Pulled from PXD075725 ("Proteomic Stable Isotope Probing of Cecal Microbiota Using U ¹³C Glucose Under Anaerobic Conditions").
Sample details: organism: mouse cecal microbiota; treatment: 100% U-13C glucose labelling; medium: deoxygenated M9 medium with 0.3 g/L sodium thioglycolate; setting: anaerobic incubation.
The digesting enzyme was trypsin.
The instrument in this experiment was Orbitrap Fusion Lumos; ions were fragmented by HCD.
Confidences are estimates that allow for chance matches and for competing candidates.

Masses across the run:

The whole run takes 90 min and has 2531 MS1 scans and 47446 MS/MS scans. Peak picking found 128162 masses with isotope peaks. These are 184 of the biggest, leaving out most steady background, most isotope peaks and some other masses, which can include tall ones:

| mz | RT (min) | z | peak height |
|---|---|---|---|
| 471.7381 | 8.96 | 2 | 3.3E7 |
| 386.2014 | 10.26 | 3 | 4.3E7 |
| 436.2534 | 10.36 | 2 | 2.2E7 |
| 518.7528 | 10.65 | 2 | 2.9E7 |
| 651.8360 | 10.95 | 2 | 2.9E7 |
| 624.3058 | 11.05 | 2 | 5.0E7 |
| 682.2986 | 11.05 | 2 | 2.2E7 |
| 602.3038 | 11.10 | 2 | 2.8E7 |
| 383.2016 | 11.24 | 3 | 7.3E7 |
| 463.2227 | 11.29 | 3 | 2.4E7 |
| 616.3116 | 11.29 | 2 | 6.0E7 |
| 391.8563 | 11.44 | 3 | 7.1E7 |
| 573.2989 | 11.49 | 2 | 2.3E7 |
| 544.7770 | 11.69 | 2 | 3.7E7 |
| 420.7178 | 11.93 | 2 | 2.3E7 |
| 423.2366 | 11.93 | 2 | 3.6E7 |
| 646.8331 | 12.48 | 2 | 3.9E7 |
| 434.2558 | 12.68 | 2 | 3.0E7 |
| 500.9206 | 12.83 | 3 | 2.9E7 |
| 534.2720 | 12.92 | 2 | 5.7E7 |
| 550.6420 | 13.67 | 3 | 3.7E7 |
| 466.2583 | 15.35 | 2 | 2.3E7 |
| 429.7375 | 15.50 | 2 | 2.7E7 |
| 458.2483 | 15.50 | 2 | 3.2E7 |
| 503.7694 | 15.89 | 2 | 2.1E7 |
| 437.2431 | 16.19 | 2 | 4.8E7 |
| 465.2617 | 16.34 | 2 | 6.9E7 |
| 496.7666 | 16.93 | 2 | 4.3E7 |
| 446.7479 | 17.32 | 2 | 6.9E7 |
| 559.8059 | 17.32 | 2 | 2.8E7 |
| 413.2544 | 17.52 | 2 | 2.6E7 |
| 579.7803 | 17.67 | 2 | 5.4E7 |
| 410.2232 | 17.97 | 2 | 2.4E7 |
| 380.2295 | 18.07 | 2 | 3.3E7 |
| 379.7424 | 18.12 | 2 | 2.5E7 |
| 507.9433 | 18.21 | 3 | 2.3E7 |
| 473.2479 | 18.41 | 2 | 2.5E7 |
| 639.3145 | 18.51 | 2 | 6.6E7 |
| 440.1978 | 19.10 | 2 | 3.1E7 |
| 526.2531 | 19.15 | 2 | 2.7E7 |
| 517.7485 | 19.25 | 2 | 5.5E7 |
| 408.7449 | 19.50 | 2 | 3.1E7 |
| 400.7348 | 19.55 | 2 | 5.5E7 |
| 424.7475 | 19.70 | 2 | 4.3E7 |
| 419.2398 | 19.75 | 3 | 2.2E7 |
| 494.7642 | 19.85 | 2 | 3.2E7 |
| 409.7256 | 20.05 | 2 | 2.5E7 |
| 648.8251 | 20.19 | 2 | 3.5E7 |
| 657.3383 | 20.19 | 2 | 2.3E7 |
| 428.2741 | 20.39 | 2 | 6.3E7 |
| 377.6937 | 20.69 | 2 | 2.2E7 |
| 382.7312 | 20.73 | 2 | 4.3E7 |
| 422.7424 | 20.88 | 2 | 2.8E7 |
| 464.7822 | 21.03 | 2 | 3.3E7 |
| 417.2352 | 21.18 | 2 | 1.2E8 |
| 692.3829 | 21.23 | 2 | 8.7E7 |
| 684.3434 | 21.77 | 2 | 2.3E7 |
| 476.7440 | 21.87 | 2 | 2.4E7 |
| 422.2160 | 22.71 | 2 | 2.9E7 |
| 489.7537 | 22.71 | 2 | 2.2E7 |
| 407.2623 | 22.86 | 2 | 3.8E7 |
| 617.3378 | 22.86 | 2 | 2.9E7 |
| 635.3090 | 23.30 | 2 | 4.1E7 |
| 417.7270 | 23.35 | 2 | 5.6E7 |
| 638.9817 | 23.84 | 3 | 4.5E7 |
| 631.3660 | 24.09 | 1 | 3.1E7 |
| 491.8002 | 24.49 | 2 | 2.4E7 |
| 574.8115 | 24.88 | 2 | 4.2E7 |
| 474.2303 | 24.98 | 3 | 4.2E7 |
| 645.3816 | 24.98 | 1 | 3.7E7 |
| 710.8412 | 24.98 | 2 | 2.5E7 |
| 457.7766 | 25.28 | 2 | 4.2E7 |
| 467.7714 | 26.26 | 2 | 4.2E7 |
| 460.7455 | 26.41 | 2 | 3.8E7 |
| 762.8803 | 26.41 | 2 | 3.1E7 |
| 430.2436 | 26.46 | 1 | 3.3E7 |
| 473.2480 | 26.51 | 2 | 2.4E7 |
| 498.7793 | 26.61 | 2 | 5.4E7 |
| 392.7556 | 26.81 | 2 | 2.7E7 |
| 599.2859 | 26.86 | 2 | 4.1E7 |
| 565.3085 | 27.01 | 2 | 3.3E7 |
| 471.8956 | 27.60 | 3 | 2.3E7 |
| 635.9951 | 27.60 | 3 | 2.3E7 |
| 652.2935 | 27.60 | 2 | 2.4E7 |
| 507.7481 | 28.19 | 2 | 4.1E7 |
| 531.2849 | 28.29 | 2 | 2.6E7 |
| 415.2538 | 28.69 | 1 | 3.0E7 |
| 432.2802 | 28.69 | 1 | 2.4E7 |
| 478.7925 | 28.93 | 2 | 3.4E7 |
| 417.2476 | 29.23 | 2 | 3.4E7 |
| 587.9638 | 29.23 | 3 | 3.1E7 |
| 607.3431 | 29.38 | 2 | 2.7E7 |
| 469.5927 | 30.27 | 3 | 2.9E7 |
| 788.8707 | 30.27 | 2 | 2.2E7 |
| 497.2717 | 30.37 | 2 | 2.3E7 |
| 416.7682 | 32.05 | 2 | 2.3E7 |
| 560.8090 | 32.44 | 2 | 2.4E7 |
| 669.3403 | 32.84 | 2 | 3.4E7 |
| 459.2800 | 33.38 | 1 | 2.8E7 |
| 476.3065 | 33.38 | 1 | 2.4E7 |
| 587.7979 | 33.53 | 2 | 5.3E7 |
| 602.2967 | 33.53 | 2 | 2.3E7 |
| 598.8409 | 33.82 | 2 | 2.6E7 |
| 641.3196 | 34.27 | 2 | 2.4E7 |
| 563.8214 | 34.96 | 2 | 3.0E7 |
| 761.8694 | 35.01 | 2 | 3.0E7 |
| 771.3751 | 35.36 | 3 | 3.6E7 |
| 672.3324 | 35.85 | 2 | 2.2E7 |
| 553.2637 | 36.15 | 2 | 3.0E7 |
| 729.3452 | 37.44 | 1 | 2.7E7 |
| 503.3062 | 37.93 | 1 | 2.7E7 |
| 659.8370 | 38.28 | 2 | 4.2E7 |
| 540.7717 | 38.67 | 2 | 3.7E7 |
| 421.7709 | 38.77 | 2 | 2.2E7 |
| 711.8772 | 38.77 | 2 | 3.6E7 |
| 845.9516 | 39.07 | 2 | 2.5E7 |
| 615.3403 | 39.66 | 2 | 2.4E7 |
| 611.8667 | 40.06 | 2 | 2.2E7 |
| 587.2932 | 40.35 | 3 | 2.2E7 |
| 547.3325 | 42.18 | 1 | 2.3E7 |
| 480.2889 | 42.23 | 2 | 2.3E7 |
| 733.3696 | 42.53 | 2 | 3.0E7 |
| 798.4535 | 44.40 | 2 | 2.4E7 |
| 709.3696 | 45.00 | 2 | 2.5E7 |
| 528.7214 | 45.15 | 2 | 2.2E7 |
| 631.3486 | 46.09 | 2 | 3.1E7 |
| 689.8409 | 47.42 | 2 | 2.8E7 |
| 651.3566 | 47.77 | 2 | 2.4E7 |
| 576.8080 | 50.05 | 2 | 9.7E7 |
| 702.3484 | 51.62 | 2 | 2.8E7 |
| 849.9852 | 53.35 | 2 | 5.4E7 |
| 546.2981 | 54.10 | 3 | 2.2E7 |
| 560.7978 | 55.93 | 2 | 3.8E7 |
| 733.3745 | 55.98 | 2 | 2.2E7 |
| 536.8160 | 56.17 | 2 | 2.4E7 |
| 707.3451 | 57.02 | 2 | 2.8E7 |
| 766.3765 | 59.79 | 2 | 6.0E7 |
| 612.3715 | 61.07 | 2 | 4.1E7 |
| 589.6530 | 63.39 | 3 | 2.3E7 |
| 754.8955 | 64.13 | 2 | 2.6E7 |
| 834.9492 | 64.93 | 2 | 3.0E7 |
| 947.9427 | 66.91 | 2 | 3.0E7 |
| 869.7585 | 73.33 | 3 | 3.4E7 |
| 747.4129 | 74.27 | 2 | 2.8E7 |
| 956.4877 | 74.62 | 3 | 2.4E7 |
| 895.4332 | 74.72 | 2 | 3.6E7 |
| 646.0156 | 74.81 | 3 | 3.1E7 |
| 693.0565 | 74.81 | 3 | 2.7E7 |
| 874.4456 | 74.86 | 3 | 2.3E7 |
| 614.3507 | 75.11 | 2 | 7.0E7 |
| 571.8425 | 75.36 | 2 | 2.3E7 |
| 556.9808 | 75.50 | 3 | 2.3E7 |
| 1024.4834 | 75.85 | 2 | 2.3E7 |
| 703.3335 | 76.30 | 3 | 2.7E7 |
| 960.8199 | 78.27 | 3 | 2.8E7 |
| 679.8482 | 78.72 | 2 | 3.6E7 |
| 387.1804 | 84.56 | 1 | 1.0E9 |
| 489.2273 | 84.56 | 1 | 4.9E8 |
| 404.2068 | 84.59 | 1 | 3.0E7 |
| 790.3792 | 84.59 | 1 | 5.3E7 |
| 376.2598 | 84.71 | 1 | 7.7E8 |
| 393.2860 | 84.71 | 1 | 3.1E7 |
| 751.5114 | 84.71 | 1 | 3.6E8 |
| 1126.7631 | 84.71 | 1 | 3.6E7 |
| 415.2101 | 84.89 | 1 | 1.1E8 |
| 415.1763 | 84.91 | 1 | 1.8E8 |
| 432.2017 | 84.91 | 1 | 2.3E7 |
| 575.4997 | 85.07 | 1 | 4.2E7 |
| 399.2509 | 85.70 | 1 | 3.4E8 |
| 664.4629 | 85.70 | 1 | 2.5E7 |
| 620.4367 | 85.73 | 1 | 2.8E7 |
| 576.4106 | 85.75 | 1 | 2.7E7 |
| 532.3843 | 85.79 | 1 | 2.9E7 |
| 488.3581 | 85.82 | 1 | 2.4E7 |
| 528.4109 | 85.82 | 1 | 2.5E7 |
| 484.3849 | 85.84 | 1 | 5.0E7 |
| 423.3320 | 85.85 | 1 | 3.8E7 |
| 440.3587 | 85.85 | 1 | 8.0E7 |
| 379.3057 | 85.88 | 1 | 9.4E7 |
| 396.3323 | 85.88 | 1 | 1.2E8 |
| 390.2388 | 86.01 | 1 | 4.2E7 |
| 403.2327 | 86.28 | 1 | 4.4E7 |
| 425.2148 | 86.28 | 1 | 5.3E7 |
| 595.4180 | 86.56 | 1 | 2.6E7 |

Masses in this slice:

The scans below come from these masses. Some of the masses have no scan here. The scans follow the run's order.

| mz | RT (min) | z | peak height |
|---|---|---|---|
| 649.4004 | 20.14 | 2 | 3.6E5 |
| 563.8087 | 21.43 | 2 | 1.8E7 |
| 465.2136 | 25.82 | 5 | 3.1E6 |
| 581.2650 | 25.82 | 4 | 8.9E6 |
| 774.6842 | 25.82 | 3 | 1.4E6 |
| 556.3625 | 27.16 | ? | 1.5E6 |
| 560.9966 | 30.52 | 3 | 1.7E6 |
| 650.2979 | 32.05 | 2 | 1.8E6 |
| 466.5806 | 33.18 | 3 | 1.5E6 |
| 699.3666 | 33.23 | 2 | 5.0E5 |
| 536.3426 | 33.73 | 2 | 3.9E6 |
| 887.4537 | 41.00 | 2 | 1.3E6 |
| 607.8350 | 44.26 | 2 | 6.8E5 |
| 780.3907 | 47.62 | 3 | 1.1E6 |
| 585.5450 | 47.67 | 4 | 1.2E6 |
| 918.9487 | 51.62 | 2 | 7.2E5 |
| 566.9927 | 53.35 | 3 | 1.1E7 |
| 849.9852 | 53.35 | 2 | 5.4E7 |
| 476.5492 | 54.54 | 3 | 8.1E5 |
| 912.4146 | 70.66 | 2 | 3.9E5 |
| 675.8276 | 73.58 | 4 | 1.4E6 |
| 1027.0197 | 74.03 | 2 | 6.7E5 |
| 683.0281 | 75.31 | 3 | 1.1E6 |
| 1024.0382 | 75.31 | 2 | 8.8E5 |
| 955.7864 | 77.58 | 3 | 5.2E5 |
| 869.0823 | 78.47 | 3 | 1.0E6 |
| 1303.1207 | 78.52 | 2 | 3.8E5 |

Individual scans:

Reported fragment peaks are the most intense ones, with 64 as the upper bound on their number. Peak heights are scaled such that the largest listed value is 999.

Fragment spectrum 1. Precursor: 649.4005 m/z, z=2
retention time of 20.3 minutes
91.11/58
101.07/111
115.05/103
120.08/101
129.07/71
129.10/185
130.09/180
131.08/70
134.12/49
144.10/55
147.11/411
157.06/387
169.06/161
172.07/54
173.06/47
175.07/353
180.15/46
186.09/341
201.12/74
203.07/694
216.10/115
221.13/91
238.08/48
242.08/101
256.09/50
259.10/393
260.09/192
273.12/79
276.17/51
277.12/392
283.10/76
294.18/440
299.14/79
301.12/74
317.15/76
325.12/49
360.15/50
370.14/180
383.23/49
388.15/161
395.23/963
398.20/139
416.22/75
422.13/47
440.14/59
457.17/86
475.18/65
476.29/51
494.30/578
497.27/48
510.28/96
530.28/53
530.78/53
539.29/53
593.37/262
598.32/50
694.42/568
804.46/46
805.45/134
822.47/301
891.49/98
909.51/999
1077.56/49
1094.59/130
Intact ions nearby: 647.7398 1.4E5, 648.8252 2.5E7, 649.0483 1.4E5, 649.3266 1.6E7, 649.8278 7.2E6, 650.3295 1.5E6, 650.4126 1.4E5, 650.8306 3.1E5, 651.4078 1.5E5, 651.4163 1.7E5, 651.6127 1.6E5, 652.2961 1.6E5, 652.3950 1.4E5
Potential peptides: no confident match

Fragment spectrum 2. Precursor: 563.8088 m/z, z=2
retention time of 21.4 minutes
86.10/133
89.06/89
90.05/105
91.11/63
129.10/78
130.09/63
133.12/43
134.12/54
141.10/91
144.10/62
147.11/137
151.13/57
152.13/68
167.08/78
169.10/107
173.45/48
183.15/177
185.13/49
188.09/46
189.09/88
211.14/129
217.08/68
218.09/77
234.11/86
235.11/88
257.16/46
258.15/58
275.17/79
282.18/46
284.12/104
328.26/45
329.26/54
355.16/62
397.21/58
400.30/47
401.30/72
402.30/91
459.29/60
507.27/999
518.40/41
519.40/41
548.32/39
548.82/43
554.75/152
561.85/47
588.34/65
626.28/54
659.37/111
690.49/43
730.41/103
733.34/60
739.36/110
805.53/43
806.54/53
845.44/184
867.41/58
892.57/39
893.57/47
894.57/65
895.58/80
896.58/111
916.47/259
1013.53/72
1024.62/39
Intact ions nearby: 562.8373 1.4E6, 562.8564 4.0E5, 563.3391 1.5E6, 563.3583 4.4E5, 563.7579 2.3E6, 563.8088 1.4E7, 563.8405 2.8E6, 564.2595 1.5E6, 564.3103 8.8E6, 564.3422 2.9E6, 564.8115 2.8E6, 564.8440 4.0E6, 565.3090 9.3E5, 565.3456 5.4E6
Potential peptides:
  LPADAAEAIQK	99%
Fragment ions:
* 507.27 = y10^2
* 916.47 = y9
* 845.44 = y8
* 183.15 = a2
* 147.11 = y1
* 86.10 = immonium L/I
* 211.14 = b2
* 659.37 = y6
* 739.36 = b8
* 169.10 = PA internal
* 284.12 = PAD internal
* 730.41 = y7
* 141.10 = PA-CO internal
* 275.17 = y2
* 129.10 = y1-H2O
* 1013.53 = y10
* 588.34 = y5
* 130.09 = y1-NH3
* 355.16 = PADA internal
* 459.29 = y4
* 397.21 = b4
* 258.15 = y2-NH3
* 185.13 = AI internal
* 257.16 = y2-H2O
* 282.18 = b3

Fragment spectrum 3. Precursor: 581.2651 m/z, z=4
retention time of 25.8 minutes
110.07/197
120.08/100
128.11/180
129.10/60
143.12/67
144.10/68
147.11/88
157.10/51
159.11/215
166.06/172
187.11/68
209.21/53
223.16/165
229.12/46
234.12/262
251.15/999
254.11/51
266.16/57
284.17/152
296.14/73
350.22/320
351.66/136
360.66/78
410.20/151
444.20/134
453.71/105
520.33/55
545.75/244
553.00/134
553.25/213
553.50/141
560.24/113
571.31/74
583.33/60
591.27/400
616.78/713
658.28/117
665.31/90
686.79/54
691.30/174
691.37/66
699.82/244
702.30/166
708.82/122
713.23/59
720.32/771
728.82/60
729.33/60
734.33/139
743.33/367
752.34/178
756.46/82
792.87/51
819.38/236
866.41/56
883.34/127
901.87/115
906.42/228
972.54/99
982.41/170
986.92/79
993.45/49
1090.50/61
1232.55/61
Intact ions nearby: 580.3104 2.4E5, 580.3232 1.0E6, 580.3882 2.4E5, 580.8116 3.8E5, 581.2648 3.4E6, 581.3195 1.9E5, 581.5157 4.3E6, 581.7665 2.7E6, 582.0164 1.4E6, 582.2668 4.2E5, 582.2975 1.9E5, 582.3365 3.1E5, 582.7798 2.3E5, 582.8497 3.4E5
Potential peptides:
  LHVGIC(cam)GEHGGDPSSVEFC(cam)HK	99%
Fragment ions:
* 251.15 = b2
* 720.32 = y5
* 616.78 = b12^2
* 591.27 = y4
* 743.33 = b15-H2O^2
* 350.22 = b3
* 545.75 = y9^2
* 699.82 = b14-H2O^2
* 819.38 = y6
* 906.42 = y7
* 159.11 = SV-CO internal
* 553.25 = y20^4 13C
* 110.07 = immonium H
* 752.34 = b15^2
* 691.30 = y19^3
* 702.30 = y5-H2O
* 223.16 = a2
* 284.17 = y2
* 410.20 = y6^2
* 553.50 = y20^4 13C2
* 351.66 = y5-H2O^2
* 553.00 = y20^4
* 444.20 = y3
* 708.82 = b14^2
* 658.28 = y18^3
* 901.87 = y16^2
* 453.71 = y7^2
* 120.08 = immonium F
* 665.31 = b13^2
* 147.11 = y1
* 986.92 = y18^2
* 360.66 = y5^2
* 296.14 = y4^2
* 187.11 = SV internal
* 1232.55 = b12
* 1090.50 = y9
* 129.10 = y1-H2O
* 729.33 = y13^2 13C
* 728.82 = y13^2
* 266.16 = y2-H2O
* 520.33 = b5
* 157.10 = VG internal
* 792.87 = b16-H2O^2
* 993.45 = y8
* 229.12 = VE internal

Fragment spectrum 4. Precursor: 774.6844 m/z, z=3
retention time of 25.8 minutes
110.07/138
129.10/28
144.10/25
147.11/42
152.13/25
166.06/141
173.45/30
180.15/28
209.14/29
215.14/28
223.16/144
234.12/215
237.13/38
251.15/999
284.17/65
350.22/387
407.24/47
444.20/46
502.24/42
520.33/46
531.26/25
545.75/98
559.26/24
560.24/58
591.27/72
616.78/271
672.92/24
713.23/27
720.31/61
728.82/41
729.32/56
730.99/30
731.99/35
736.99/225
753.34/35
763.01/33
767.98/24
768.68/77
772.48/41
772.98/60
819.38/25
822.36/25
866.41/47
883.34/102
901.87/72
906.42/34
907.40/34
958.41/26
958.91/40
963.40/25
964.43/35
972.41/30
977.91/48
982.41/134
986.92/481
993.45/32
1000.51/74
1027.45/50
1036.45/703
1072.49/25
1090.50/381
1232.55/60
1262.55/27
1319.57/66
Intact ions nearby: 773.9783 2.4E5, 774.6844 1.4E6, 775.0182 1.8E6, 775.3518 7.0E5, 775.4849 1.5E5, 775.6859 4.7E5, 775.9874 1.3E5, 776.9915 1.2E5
The same neutral mass as scan 3, at another charge and at about the same time. Shared peaks include that scan's y6, y7, y8, y9, y9^2, y13^2, y16^2 and y18^2.
Potential peptides:
  LHVGIC(cam)GEHGGDPSSVEFC(cam)HK	99%
Fragment ions:
* 251.15 = b2
* 1036.45 = y19^2
* 986.92 = y18^2
* 350.22 = b3
* 1090.50 = y9
* 616.78 = b12^2
* 736.99 = y20^3
* 223.16 = a2
* 110.07 = immonium H
* 545.75 = y9^2
* 768.68 = prec-H2O^3
* 901.87 = y16^2
* 591.27 = y4
* 1319.57 = y12
* 284.17 = y2
* 720.31 = y5
* 1232.55 = b12
* 729.32 = y13^2 13C
* 1027.45 = y19-H2O^2
* 977.91 = y18-H2O^2
* 407.24 = b4
* 520.33 = b5
* 444.20 = y3
* 147.11 = y1
* 502.24 = b9^2
* 728.82 = y13^2
* 958.91 = y17^2 13C
* 237.13 = HV internal
* 906.42 = y7
* 993.45 = y8
* 209.14 = HV-CO internal
* 129.10 = y1-H2O
* 1262.55 = y11
* 958.41 = y17^2
* 1072.49 = y9-H2O
* 819.38 = y6
* 559.26 = b11^2

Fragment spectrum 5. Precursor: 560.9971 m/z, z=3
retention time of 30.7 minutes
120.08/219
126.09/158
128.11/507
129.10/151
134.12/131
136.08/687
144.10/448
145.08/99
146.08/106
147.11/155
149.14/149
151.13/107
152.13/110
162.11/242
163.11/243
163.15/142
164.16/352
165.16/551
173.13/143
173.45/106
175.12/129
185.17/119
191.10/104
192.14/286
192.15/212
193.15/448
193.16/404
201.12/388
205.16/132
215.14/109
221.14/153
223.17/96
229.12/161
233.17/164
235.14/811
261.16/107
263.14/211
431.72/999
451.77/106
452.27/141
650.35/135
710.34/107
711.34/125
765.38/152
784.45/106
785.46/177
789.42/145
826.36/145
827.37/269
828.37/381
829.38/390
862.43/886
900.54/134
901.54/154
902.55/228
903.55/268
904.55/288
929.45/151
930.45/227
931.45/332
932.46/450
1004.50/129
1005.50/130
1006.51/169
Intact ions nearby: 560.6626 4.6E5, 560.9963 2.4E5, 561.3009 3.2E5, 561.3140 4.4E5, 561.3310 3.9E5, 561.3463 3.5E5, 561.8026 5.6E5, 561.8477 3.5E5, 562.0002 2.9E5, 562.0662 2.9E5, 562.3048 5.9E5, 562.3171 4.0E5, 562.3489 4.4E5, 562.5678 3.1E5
Potential peptides: unassigned

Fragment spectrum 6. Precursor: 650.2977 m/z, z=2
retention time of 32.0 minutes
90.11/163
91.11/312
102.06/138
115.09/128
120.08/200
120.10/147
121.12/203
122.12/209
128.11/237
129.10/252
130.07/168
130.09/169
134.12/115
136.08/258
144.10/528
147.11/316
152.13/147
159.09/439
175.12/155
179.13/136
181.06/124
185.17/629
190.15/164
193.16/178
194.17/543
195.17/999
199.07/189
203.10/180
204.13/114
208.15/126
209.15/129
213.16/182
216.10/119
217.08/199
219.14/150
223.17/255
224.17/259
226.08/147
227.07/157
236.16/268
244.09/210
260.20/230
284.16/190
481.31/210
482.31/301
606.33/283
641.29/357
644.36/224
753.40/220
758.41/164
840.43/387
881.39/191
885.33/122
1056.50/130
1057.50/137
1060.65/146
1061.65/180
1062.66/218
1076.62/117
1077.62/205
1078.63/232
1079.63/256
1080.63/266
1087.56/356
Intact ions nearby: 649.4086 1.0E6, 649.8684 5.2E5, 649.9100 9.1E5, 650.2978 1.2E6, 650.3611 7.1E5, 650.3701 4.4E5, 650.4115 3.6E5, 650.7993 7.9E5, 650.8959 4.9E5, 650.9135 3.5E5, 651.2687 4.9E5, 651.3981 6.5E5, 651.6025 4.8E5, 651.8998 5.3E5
Potential peptides:
  QDSESFSC(cam)VLK	99%
Fragment ions:
* 840.43 = y7
* 641.29 = prec-H2O^2
* 147.11 = y1
* 606.33 = y5
* 129.10 = y1-H2O
* 260.20 = y2
* 753.40 = y6
* 244.09 = b2
* 120.08 = immonium F
* 130.09 = y1-NH3
* 227.07 = b2-NH3
* 226.08 = b2-H2O
* 102.06 = immonium E
* 1057.50 = y9 13C
* 1056.50 = y9
* 216.10 = a2

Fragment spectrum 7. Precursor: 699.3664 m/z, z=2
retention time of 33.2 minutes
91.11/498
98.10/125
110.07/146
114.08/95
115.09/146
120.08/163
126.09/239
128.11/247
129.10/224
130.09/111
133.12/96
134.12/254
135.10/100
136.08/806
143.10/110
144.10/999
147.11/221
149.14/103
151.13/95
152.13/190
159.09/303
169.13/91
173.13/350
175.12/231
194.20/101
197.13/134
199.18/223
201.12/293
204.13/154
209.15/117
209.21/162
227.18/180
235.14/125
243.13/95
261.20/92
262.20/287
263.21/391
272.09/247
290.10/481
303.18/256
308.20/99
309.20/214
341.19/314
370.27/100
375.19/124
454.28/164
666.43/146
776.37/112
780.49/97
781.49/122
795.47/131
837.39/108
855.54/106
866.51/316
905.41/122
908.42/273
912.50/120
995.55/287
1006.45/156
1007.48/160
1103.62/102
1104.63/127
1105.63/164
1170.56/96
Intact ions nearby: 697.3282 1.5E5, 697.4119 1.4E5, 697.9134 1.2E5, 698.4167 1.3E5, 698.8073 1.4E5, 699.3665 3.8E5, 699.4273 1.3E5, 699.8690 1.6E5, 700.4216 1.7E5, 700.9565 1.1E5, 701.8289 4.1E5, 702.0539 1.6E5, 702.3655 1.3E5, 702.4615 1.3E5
Potential peptides:
  SSDIEAELVIHGK	99%
Fragment ions:
* 290.10 = b3
* 866.51 = y8
* 341.19 = y3
* 995.55 = y9
* 272.09 = b3-H2O
* 129.10 = y1-H2O
* 147.11 = y1
* 454.28 = y4
* 204.13 = y2
* 666.43 = y6
* 110.07 = immonium H
* 795.47 = y7
* 130.09 = y1-NH3

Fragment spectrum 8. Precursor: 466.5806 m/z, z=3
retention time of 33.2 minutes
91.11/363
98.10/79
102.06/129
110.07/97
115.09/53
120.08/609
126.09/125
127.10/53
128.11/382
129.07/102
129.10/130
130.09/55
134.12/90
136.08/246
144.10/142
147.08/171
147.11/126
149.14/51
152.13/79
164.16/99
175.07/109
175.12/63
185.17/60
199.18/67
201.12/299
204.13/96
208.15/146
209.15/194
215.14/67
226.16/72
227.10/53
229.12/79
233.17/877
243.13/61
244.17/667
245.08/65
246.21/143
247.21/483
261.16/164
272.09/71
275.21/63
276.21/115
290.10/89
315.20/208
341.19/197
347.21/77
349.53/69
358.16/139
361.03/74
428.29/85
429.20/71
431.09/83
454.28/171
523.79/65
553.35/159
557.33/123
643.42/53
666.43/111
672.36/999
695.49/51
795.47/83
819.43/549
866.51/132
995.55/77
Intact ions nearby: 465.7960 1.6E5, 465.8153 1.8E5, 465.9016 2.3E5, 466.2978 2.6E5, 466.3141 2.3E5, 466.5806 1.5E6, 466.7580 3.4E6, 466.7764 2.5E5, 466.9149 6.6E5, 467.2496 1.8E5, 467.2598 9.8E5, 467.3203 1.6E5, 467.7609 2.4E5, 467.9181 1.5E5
The same neutral mass as scan 7, in a different charge state and at about the same time. Recurring here: scan 7's y1, y2, y3, y4, y6, y7, y8 and y9.
Potential peptides:
  SSDIEAELVIHGK	99%
Fragment ions:
* 341.19 = y3
* 147.08 = a2
* 454.28 = y4
* 553.35 = y5
* 866.51 = y8
* 129.10 = y1-H2O
* 102.06 = immonium E
* 147.11 = y1
* 666.43 = y6
* 175.07 = b2
* 110.07 = immonium H
* 204.13 = y2
* 290.10 = b3
* 795.47 = y7
* 995.55 = y9
* 272.09 = b3-H2O
* 130.09 = y1-NH3
Likely co-fragmented peptide: LFDEIAPK [z=2] - y2 244.17, b2 261.16, y3 315.20, y4 428.29, y5 557.33, y6 672.36, y7 819.43

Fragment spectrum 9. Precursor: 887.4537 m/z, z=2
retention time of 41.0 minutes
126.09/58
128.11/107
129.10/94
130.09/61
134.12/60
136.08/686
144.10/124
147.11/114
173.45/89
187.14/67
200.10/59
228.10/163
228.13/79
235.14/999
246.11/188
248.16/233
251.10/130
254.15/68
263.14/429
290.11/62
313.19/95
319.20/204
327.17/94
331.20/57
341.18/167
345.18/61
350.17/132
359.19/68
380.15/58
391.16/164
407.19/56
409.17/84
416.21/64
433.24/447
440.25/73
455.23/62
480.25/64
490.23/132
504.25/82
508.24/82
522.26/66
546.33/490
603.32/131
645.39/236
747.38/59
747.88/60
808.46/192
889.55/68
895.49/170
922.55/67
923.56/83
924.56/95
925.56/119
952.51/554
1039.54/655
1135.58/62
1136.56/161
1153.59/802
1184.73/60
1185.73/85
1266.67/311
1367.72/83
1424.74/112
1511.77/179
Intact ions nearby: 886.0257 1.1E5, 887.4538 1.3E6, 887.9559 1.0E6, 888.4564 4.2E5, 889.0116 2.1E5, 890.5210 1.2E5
Potential peptides:
  VYSGTLNSGSYVLNATK	99%
Fragment ions:
* 235.14 = a2
* 1153.59 = y11
* 136.08 = immonium Y
* 1039.54 = y10
* 952.51 = y9
* 546.33 = y5
* 433.24 = y4
* 263.14 = b2
* 1266.67 = y12
* 645.39 = y6
* 248.16 = y2
* 319.20 = y3
* 808.46 = y7
* 246.11 = SGT internal
* 1511.77 = y15
* 895.49 = y8
* 228.10 = SGT-H2O internal
* 1136.56 = y11-NH3
* 350.17 = b3
* 490.23 = b5-H2O
* 603.32 = b6-H2O
* 251.10 = YS internal
* 147.11 = y1
* 1424.74 = y14
* 129.10 = y1-H2O
* 409.17 = YSGT internal
* 1367.72 = y13
* 508.24 = b5
* 228.13 = LN internal
* 359.19 = SGTL internal
* 416.21 = y4-NH3
* 480.25 = a5
* 1135.58 = y11-H2O
* 130.09 = y1-NH3
* 747.88 = y15-NH3^2
* 747.38 = y15-H2O^2
* 407.19 = b4

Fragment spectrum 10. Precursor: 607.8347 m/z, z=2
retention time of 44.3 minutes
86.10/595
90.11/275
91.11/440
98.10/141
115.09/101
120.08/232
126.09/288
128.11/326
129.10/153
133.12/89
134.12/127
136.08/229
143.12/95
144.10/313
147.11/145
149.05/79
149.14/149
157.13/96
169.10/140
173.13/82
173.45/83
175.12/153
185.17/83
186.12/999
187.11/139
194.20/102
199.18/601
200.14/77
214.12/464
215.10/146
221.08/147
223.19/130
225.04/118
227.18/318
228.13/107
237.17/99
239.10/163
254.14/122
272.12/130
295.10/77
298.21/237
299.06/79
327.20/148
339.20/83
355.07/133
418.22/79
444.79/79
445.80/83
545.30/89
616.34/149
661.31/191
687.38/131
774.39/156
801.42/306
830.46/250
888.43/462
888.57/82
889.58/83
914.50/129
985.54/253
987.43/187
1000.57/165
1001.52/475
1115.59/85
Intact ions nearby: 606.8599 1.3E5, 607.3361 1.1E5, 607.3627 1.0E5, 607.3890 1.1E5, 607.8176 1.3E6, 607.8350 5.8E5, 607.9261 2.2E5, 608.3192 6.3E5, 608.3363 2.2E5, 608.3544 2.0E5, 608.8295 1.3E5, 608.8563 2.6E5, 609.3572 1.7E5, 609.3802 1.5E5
Potential peptides:
  VDGLDENIVLK	90%
Fragment ions:
* 86.10 = immonium L/I
* 830.46 = y7
* 1000.57 = y9
* 129.10 = y1-H2O
* 215.10 = b2
* 147.11 = y1
* 187.11 = a2
* 272.12 = b3
* 1115.59 = y10

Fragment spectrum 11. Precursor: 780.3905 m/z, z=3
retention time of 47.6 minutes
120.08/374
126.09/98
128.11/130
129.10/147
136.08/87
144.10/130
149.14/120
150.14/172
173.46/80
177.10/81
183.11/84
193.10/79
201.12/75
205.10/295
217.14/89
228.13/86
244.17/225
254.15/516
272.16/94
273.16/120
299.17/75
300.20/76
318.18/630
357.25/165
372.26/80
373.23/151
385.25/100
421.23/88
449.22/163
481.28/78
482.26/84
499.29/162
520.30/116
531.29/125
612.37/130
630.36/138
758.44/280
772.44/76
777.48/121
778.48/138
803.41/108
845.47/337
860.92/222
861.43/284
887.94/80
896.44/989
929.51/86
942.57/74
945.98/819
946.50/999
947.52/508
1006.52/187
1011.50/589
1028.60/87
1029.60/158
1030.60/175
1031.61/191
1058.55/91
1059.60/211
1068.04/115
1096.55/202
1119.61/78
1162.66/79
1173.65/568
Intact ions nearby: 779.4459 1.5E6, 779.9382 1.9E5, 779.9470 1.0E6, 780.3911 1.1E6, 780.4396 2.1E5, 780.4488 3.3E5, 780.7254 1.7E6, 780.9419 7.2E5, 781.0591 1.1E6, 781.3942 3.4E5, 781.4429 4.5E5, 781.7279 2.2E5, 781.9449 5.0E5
Potential peptides:
  FGLMVADENDKITEFQEKPK	99%
Fragment ions:
* 896.44 = y15^2
* 945.98 = y16^2
* 318.18 = b3
* 1011.50 = y17^2
* 120.08 = immonium F
* 205.10 = b2
* 861.43 = y14^2 13C
* 244.17 = y2
* 860.92 = y14^2
* 1096.55 = y19^2
* 1006.52 = y8
* 449.22 = b4
* 129.10 = y1-H2O
* 1068.04 = y18^2
* 803.41 = y13^2
* 421.23 = a4
* 177.10 = a2
* 372.26 = y3
* 887.94 = y15-NH3^2
* 1119.61 = y9

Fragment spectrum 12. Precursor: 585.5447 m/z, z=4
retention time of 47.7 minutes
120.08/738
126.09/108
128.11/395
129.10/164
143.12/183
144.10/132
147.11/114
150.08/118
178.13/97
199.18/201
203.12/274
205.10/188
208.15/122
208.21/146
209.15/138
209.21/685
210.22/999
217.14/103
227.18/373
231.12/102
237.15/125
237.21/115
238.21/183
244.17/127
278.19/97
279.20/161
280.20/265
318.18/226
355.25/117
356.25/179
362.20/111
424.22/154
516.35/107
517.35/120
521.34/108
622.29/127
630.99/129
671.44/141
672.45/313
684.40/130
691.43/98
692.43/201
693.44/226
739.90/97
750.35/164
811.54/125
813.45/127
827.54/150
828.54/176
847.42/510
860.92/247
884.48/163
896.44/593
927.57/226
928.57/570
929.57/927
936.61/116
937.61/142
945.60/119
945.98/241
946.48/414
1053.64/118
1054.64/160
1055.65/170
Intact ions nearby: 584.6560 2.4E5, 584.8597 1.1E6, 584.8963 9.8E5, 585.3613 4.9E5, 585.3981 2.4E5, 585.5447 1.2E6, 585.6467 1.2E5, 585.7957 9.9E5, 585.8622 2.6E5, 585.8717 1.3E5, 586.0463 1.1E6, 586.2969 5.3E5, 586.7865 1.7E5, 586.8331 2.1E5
The same neutral mass as scan 11, in a different charge state and at about the same time. Recurring here: scan 11's b2, b3, y2, y14^2, y15^2 and y16^2.
Potential peptides:
  FGLMVADENDKITEFQEKPK	90%
Fragment ions:
* 120.08 = immonium F
* 896.44 = y15^2
* 946.48 = y16^2 13C
* 860.92 = y14^2
* 945.98 = y16^2
* 318.18 = b3
* 205.10 = b2
* 129.10 = y1-H2O
* 630.99 = y16^3
* 244.17 = y2
* 147.11 = y1

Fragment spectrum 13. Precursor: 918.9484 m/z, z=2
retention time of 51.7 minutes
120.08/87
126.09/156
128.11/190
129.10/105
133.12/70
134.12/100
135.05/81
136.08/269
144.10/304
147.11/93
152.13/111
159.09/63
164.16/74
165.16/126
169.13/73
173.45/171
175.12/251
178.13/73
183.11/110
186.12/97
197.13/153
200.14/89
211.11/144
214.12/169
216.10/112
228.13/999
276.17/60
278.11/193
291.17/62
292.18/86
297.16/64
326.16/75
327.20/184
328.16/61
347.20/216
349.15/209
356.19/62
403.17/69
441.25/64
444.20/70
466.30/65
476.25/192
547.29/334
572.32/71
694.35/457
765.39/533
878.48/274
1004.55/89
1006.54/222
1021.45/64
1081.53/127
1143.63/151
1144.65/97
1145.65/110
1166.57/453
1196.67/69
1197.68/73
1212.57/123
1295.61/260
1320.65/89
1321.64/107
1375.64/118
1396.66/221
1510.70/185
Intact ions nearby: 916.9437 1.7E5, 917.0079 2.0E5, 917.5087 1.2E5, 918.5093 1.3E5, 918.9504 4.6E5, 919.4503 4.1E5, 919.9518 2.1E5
Potential peptides:
  INVNTEC(cam)QLAFAEATR	99%
Fragment ions:
* 228.13 = b2
* 765.39 = y7
* 694.35 = y6
* 1166.57 = y10
* 547.29 = y5
* 878.48 = y8
* 1295.61 = y11
* 175.12 = y1
* 1006.54 = y9
* 1396.66 = y12
* 347.20 = y3
* 476.25 = y4
* 1510.70 = y13
* 327.20 = b3
* 214.12 = NV internal
* 211.11 = b2-NH3
* 216.10 = NT internal
* 186.12 = NV-CO internal
* 200.14 = a2
* 120.08 = immonium F
* 441.25 = b4
* 328.16 = NVN internal
* 276.17 = y2

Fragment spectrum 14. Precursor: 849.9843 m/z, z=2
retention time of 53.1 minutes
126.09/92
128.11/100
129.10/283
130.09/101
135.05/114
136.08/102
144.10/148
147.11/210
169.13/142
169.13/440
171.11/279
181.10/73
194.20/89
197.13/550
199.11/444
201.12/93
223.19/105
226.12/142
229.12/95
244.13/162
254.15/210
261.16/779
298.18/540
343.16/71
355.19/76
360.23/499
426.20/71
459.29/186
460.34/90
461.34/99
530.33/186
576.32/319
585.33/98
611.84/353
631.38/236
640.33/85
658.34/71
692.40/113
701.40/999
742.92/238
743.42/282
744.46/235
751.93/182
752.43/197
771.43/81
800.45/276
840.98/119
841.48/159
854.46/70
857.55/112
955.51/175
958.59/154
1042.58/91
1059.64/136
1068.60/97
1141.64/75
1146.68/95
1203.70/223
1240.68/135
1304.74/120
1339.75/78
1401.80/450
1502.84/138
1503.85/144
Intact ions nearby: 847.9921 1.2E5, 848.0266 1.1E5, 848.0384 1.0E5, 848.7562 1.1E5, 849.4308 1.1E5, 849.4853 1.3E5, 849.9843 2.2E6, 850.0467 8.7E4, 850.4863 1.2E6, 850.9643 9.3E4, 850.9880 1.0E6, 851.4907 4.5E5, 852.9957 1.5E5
Potential peptides:
  VPTPTGSTTILTAVVNK	99%
Fragment ions:
* 701.40 = y14^2
* 261.16 = y2
* 197.13 = b2
* 298.18 = b3
* 360.23 = y3
* 1401.80 = y14
* 199.11 = PT internal
* 169.13 = a2
* 129.10 = y1-H2O
* 743.42 = y15-H2O^2 13C
* 171.11 = AV internal
* 800.45 = y16^2
* 742.92 = y15-H2O^2
* 631.38 = y6
* 744.46 = y7
* 1203.70 = y12
* 147.11 = y1
* 752.43 = y15^2 13C
* 459.29 = y4
* 530.33 = y5
* 751.93 = y15^2
* 955.51 = b10
* 244.13 = y2-NH3
* 841.48 = prec-H2O^2 13C
* 958.59 = y9
* 1503.85 = y15 13C
* 1502.84 = y15
* 1059.64 = y10
* 1240.68 = b13
* 1304.74 = y13
* 840.98 = prec-H2O^2
* 692.40 = y14-H2O^2
* 857.55 = y8
* 130.09 = y1-NH3
* 1068.60 = b11
* 1146.68 = y11
* 640.33 = b7
* 1339.75 = b14
* 181.10 = PT-H2O internal
* 343.16 = PTGS internal

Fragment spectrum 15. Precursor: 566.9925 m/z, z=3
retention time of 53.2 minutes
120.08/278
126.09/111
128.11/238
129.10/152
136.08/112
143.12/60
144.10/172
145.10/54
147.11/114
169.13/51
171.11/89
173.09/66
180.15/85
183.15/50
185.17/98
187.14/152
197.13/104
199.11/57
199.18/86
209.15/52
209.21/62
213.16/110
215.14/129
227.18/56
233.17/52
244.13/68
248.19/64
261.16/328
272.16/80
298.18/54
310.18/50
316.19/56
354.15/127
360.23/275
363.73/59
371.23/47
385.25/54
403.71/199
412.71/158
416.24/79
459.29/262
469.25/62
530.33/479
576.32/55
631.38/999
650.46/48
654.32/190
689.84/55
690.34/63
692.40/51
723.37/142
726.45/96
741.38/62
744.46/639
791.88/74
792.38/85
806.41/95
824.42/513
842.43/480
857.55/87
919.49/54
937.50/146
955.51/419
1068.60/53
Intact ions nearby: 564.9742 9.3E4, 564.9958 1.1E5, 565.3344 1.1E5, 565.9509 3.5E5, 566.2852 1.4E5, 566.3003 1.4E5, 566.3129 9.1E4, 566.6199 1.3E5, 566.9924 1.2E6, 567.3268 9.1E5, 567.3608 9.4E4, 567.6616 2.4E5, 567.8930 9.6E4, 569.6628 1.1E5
The same neutral mass as scan 14, at another charge and at about the same time. Shared peaks include scan 14's y1, y2, y3, y4, y5, y6, y7 and y8.
Potential peptides:
  VPTPTGSTTILTAVVNK	98%
Fragment ions:
* 631.38 = y6
* 744.46 = y7
* 824.42 = b9-H2O
* 842.43 = b9
* 530.33 = y5
* 955.51 = b10
* 261.16 = y2
* 360.23 = y3
* 459.29 = y4
* 129.10 = y1-H2O
* 187.14 = TI-CO internal
* 937.50 = b10-H2O
* 723.37 = b8-H2O
* 215.14 = TI internal
* 147.11 = y1
* 197.13 = b2
* 726.45 = y7-H2O
* 171.11 = AV internal
* 857.55 = y8
* 199.18 = IL-CO internal
* 272.16 = TAV internal
* 244.13 = y2-NH3
* 173.09 = TA internal
* 741.38 = b8
* 143.12 = AV-CO internal
* 363.73 = y7-H2O^2
* 199.11 = PT internal
* 316.19 = y6^2
* 227.18 = IL internal
* 298.18 = b3
* 385.25 = LTAV internal
* 145.10 = TA-CO internal
* 1068.60 = b11
* 692.40 = y14-H2O^2
* 169.13 = a2
* 371.23 = TAVV internal

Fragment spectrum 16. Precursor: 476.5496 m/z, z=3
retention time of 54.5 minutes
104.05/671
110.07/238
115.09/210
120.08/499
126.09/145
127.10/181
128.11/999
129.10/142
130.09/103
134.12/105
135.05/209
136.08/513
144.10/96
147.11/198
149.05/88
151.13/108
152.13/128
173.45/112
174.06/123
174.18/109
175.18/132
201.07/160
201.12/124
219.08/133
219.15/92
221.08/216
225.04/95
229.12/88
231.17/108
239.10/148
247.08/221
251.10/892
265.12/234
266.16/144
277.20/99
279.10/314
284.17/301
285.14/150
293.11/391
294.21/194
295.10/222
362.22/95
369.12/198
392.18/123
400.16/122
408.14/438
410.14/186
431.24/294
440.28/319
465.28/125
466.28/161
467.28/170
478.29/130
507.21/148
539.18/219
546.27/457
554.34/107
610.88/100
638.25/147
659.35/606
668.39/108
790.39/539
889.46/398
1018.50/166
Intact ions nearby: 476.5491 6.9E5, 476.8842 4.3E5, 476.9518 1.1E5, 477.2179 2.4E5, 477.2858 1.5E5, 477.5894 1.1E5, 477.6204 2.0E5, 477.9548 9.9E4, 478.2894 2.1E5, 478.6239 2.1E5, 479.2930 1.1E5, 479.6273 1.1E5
Potential peptides:
  MDYEVMLDFHK	99%
Fragment ions:
* 251.10 = DY-CO internal
* 104.05 = immonium M
* 659.35 = y5
* 790.39 = y6
* 136.08 = immonium Y
* 120.08 = immonium F
* 546.27 = y4
* 408.14 = DYE internal
* 889.46 = y7
* 293.11 = YE internal
* 279.10 = DY internal
* 284.17 = y2
* 431.24 = y3
* 110.07 = immonium H
* 265.12 = YE-CO internal
* 247.08 = b2
* 539.18 = b4
* 147.11 = y1
* 410.14 = b3
* 1018.50 = y8
* 285.14 = FH internal
* 507.21 = DYEV internal
* 638.25 = b5
* 266.16 = y2-H2O
* 129.10 = y1-H2O
* 219.08 = a2
* 201.12 = EV-CO internal
* 392.18 = YEV internal
* 400.16 = DFH internal
* 130.09 = y1-NH3
* 229.12 = EV internal

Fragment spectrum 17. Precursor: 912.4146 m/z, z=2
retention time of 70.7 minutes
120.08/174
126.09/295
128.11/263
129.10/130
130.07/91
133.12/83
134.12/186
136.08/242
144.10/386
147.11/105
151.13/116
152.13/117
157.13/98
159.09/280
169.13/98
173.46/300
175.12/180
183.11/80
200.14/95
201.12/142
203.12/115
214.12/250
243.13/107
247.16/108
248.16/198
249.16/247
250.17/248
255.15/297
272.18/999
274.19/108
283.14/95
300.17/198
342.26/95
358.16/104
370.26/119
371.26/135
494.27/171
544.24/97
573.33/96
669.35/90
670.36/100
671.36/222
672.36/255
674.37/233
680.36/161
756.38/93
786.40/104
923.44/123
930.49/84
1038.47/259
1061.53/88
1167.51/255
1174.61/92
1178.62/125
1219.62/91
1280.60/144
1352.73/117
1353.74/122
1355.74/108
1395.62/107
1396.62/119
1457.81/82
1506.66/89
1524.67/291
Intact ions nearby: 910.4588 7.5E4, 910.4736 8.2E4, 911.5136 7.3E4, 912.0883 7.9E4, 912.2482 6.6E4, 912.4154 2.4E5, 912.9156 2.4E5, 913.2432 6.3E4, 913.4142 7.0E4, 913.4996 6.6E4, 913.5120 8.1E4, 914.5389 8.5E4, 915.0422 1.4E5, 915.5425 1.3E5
Potential peptides:
  WIEDLEDNEWGYVR	99%
Fragment ions:
* 272.18 = a2
* 1524.67 = y12
* 159.09 = immonium W
* 1038.47 = y8
* 1167.51 = y9
* 136.08 = immonium Y
* 300.17 = b2
* 175.12 = y1
* 494.27 = y4
* 680.36 = y5
* 1280.60 = y10
* 923.44 = y7
* 1396.62 = y11 13C
* 274.19 = y2
* 1395.62 = y11
* 358.16 = IED internal
* 544.24 = b4
* 1506.66 = y12-H2O

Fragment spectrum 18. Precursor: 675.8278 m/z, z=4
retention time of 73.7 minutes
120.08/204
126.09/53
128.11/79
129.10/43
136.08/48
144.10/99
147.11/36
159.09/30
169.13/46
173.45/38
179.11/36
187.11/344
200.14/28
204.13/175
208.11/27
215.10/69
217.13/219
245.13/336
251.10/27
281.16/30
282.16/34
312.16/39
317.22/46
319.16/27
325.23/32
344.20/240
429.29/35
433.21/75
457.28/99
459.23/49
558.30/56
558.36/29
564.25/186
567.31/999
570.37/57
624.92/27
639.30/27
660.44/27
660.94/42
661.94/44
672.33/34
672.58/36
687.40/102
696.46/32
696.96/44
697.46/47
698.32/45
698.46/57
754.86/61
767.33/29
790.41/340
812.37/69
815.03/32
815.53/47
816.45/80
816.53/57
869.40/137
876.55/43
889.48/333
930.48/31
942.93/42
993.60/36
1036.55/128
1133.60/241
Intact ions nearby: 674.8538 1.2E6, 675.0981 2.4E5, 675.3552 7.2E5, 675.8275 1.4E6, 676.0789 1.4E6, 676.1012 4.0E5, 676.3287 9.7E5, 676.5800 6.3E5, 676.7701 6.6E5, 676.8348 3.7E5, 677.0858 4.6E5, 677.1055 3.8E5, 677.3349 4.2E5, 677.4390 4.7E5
Potential peptides:
  GENHSLEIGSHSFIDNFEEQLIGK	90%
Fragment ions:
* 187.11 = y2-NH3
* 120.08 = immonium F
* 204.13 = y2
* 869.40 = b16^2
* 687.40 = y6
* 816.45 = y7
* 812.37 = b15^2
* 754.86 = b14^2
* 317.22 = y3
* 698.32 = b13^2
* 129.10 = y1-H2O
* 942.93 = b17^2
* 147.11 = y1
* 767.33 = b7
* 558.36 = y5

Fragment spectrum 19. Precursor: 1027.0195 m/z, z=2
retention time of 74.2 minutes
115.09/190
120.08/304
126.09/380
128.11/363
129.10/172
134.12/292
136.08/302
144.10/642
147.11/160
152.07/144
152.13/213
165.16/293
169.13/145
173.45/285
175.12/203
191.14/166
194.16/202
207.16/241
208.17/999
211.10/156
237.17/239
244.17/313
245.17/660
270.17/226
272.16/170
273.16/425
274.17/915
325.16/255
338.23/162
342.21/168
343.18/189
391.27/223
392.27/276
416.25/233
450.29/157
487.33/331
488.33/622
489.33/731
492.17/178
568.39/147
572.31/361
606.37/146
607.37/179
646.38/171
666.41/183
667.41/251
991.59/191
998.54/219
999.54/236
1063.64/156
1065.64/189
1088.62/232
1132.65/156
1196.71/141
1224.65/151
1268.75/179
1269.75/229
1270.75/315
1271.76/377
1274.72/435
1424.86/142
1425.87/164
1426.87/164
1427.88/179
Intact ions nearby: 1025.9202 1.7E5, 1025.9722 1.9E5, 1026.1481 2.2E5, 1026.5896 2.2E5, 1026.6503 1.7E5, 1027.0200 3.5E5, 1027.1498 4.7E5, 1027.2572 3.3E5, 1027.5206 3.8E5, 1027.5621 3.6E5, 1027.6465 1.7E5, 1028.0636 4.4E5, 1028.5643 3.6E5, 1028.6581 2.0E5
Potential peptides:
  FDNDSTVSVDTLIETGIVK	90%
Fragment ions:
* 1274.72 = y12
* 120.08 = immonium F
* 1088.62 = y10
* 492.17 = b4
* 129.10 = y1-H2O
* 646.38 = y6
* 147.11 = y1

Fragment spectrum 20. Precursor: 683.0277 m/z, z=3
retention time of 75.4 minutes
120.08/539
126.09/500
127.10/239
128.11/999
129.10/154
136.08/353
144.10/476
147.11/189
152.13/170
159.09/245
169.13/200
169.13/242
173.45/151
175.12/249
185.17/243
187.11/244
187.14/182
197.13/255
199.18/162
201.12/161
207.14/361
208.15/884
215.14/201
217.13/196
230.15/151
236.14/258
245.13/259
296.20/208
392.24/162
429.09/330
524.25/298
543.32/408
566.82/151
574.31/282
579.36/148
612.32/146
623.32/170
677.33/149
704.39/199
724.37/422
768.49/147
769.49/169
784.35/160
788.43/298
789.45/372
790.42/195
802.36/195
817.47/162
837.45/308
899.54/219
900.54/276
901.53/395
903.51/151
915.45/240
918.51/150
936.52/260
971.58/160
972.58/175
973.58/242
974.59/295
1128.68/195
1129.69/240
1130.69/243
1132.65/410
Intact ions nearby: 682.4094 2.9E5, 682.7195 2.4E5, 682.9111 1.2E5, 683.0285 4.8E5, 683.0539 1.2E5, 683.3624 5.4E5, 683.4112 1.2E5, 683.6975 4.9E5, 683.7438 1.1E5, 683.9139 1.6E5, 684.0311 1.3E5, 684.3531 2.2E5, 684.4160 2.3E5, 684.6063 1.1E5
Potential peptides:
  TADQGDTIIPVVITVYADR	90%
Fragment ions:
* 724.37 = y6
* 1132.65 = y10
* 136.08 = immonium Y
* 837.45 = y7
* 524.25 = y4
* 936.52 = y8
* 175.12 = y1
* 915.45 = b9
* 802.36 = b8
* 623.32 = y5
* 784.35 = b8-H2O
* 566.82 = y10^2
* 918.51 = y8-H2O

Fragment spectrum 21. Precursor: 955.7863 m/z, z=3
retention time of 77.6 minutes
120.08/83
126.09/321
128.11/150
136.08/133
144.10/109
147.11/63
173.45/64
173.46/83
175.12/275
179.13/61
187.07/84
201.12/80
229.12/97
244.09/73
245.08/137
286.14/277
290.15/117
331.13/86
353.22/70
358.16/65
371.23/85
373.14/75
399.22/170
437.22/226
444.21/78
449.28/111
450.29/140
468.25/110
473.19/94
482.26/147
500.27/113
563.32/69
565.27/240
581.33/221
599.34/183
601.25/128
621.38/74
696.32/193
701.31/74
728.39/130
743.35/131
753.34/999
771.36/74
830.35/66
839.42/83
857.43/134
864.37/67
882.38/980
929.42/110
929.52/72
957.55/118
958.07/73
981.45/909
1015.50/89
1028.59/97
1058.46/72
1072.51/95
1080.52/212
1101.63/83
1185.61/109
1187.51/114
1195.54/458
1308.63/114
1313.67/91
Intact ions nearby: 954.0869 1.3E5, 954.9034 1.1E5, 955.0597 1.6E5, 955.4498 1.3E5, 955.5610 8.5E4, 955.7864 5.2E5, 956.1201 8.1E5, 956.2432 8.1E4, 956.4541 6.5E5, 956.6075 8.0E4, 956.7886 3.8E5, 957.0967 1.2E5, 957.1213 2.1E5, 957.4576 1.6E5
Potential peptides: not identified

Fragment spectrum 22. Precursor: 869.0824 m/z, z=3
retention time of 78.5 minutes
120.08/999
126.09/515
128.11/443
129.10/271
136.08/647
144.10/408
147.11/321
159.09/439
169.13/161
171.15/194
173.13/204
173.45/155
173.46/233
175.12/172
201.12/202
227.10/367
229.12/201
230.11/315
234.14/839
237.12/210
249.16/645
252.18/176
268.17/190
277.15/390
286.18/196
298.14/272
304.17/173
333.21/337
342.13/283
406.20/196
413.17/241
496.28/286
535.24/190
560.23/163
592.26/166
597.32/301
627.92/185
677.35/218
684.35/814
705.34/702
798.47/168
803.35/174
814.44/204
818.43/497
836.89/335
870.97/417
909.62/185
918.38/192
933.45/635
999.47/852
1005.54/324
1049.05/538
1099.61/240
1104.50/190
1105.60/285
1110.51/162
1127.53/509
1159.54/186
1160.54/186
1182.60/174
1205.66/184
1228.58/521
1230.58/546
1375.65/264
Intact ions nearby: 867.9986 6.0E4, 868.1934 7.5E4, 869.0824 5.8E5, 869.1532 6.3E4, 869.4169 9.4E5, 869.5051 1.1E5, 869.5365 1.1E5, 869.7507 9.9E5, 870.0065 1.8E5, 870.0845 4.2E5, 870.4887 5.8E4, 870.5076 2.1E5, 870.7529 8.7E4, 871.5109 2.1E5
Potential peptides:
  LYEEGLIDPEAFTQEWSTYVSK	99%
Fragment ions:
* 120.08 = immonium F
* 999.47 = y8
* 234.14 = y2
* 684.35 = y6
* 705.34 = b6
* 136.08 = immonium Y
* 249.16 = a2
* 933.45 = b8
* 1230.58 = b11
* 1228.58 = y10
* 1127.53 = y9
* 818.43 = b7
* 159.09 = immonium W
* 277.15 = b2
* 227.10 = PE internal
* 333.21 = y3
* 836.89 = y14^2
* 147.11 = y1
* 230.11 = TQ internal
* 597.32 = y5
* 496.28 = y4
* 342.13 = DPE internal
* 298.14 = PEA internal
* 129.10 = y1-H2O
* 1375.65 = y11
* 413.17 = DPEA internal
* 677.35 = a6
* 201.12 = ID-CO internal
* 229.12 = ID internal
* 406.20 = b3
* 535.24 = b4
* 1160.54 = b10 13C
* 1159.54 = b10
* 592.26 = b5
* 1110.51 = y9-NH3

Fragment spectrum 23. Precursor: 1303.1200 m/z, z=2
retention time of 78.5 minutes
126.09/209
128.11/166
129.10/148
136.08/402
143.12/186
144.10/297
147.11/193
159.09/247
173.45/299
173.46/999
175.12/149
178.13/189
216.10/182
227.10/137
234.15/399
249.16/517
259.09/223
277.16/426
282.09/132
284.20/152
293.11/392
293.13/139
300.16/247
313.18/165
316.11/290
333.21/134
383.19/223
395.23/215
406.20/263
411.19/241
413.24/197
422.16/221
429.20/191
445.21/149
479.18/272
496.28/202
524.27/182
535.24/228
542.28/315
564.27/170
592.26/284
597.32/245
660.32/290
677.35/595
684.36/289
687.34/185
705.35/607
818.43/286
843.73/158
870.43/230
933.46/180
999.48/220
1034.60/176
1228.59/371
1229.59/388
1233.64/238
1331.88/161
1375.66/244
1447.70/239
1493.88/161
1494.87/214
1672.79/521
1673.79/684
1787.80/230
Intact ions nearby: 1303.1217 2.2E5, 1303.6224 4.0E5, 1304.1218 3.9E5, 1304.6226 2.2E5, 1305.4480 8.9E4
The same neutral mass as scan 22, at another charge and at about the same time. Shared peaks include that scan's y2, y3, y4, y5, y6, y8, y10 and y11.
Potential peptides:
  LYEEGLIDPEAFTQEWSTYVSK	99%
Fragment ions:
* 1673.79 = y14 13C
* 705.35 = b6
* 677.35 = a6
* 1672.79 = y14
* 249.16 = a2
* 277.16 = b2
* 136.08 = immonium Y
* 234.15 = y2
* 1229.59 = y10 13C
* 1228.59 = y10
* 316.11 = EEG internal
* 684.36 = y6
* 818.43 = b7
* 592.26 = b5
* 479.18 = YEEG internal
* 406.20 = b3
* 159.09 = immonium W
* 300.16 = EGL internal
* 597.32 = y5
* 1375.66 = y11
* 870.43 = y7
* 1787.80 = y15
* 535.24 = b4
* 422.16 = YEE internal
* 999.48 = y8
* 496.28 = y4
* 413.24 = EGLI internal
* 147.11 = y1
* 429.20 = EEGL internal
* 687.34 = b6-H2O
* 933.46 = b8
* 564.27 = a5
* 284.20 = GLI internal
* 445.21 = PEAF internal
* 129.10 = y1-H2O
* 333.21 = y3

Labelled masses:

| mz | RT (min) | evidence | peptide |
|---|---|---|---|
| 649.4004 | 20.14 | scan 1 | not assigned |
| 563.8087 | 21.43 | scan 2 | LPADAAEAIQK |
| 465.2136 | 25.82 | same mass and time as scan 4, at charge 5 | LHVGIC(cam)GEHGGDPSSVEFC(cam)HK |
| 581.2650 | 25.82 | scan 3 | LHVGIC(cam)GEHGGDPSSVEFC(cam)HK |
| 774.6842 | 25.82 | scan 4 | LHVGIC(cam)GEHGGDPSSVEFC(cam)HK |
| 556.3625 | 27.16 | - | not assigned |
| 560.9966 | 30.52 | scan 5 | not assigned |
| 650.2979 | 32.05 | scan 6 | QDSESFSC(cam)VLK |
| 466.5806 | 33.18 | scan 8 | SSDIEAELVIHGK |
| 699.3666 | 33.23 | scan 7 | SSDIEAELVIHGK |
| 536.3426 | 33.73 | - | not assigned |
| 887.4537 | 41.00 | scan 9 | VYSGTLNSGSYVLNATK |
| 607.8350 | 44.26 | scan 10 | VDGLDENIVLK |
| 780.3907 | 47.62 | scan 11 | FGLMVADENDKITEFQEKPK |
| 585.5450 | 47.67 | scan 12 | FGLMVADENDKITEFQEKPK |
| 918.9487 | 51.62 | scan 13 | INVNTEC(cam)QLAFAEATR |
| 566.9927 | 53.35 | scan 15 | VPTPTGSTTILTAVVNK |
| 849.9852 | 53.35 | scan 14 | VPTPTGSTTILTAVVNK |
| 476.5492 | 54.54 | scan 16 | MDYEVMLDFHK |
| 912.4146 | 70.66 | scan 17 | WIEDLEDNEWGYVR |
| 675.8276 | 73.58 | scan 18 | GENHSLEIGSHSFIDNFEEQLIGK |
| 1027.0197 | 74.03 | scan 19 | FDNDSTVSVDTLIETGIVK |
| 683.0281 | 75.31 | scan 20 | TADQGDTIIPVVITVYADR |
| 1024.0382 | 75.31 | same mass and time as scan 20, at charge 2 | TADQGDTIIPVVITVYADR |
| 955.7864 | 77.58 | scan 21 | not assigned |
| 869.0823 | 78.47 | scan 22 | LYEEGLIDPEAFTQEWSTYVSK |
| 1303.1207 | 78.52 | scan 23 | LYEEGLIDPEAFTQEWSTYVSK |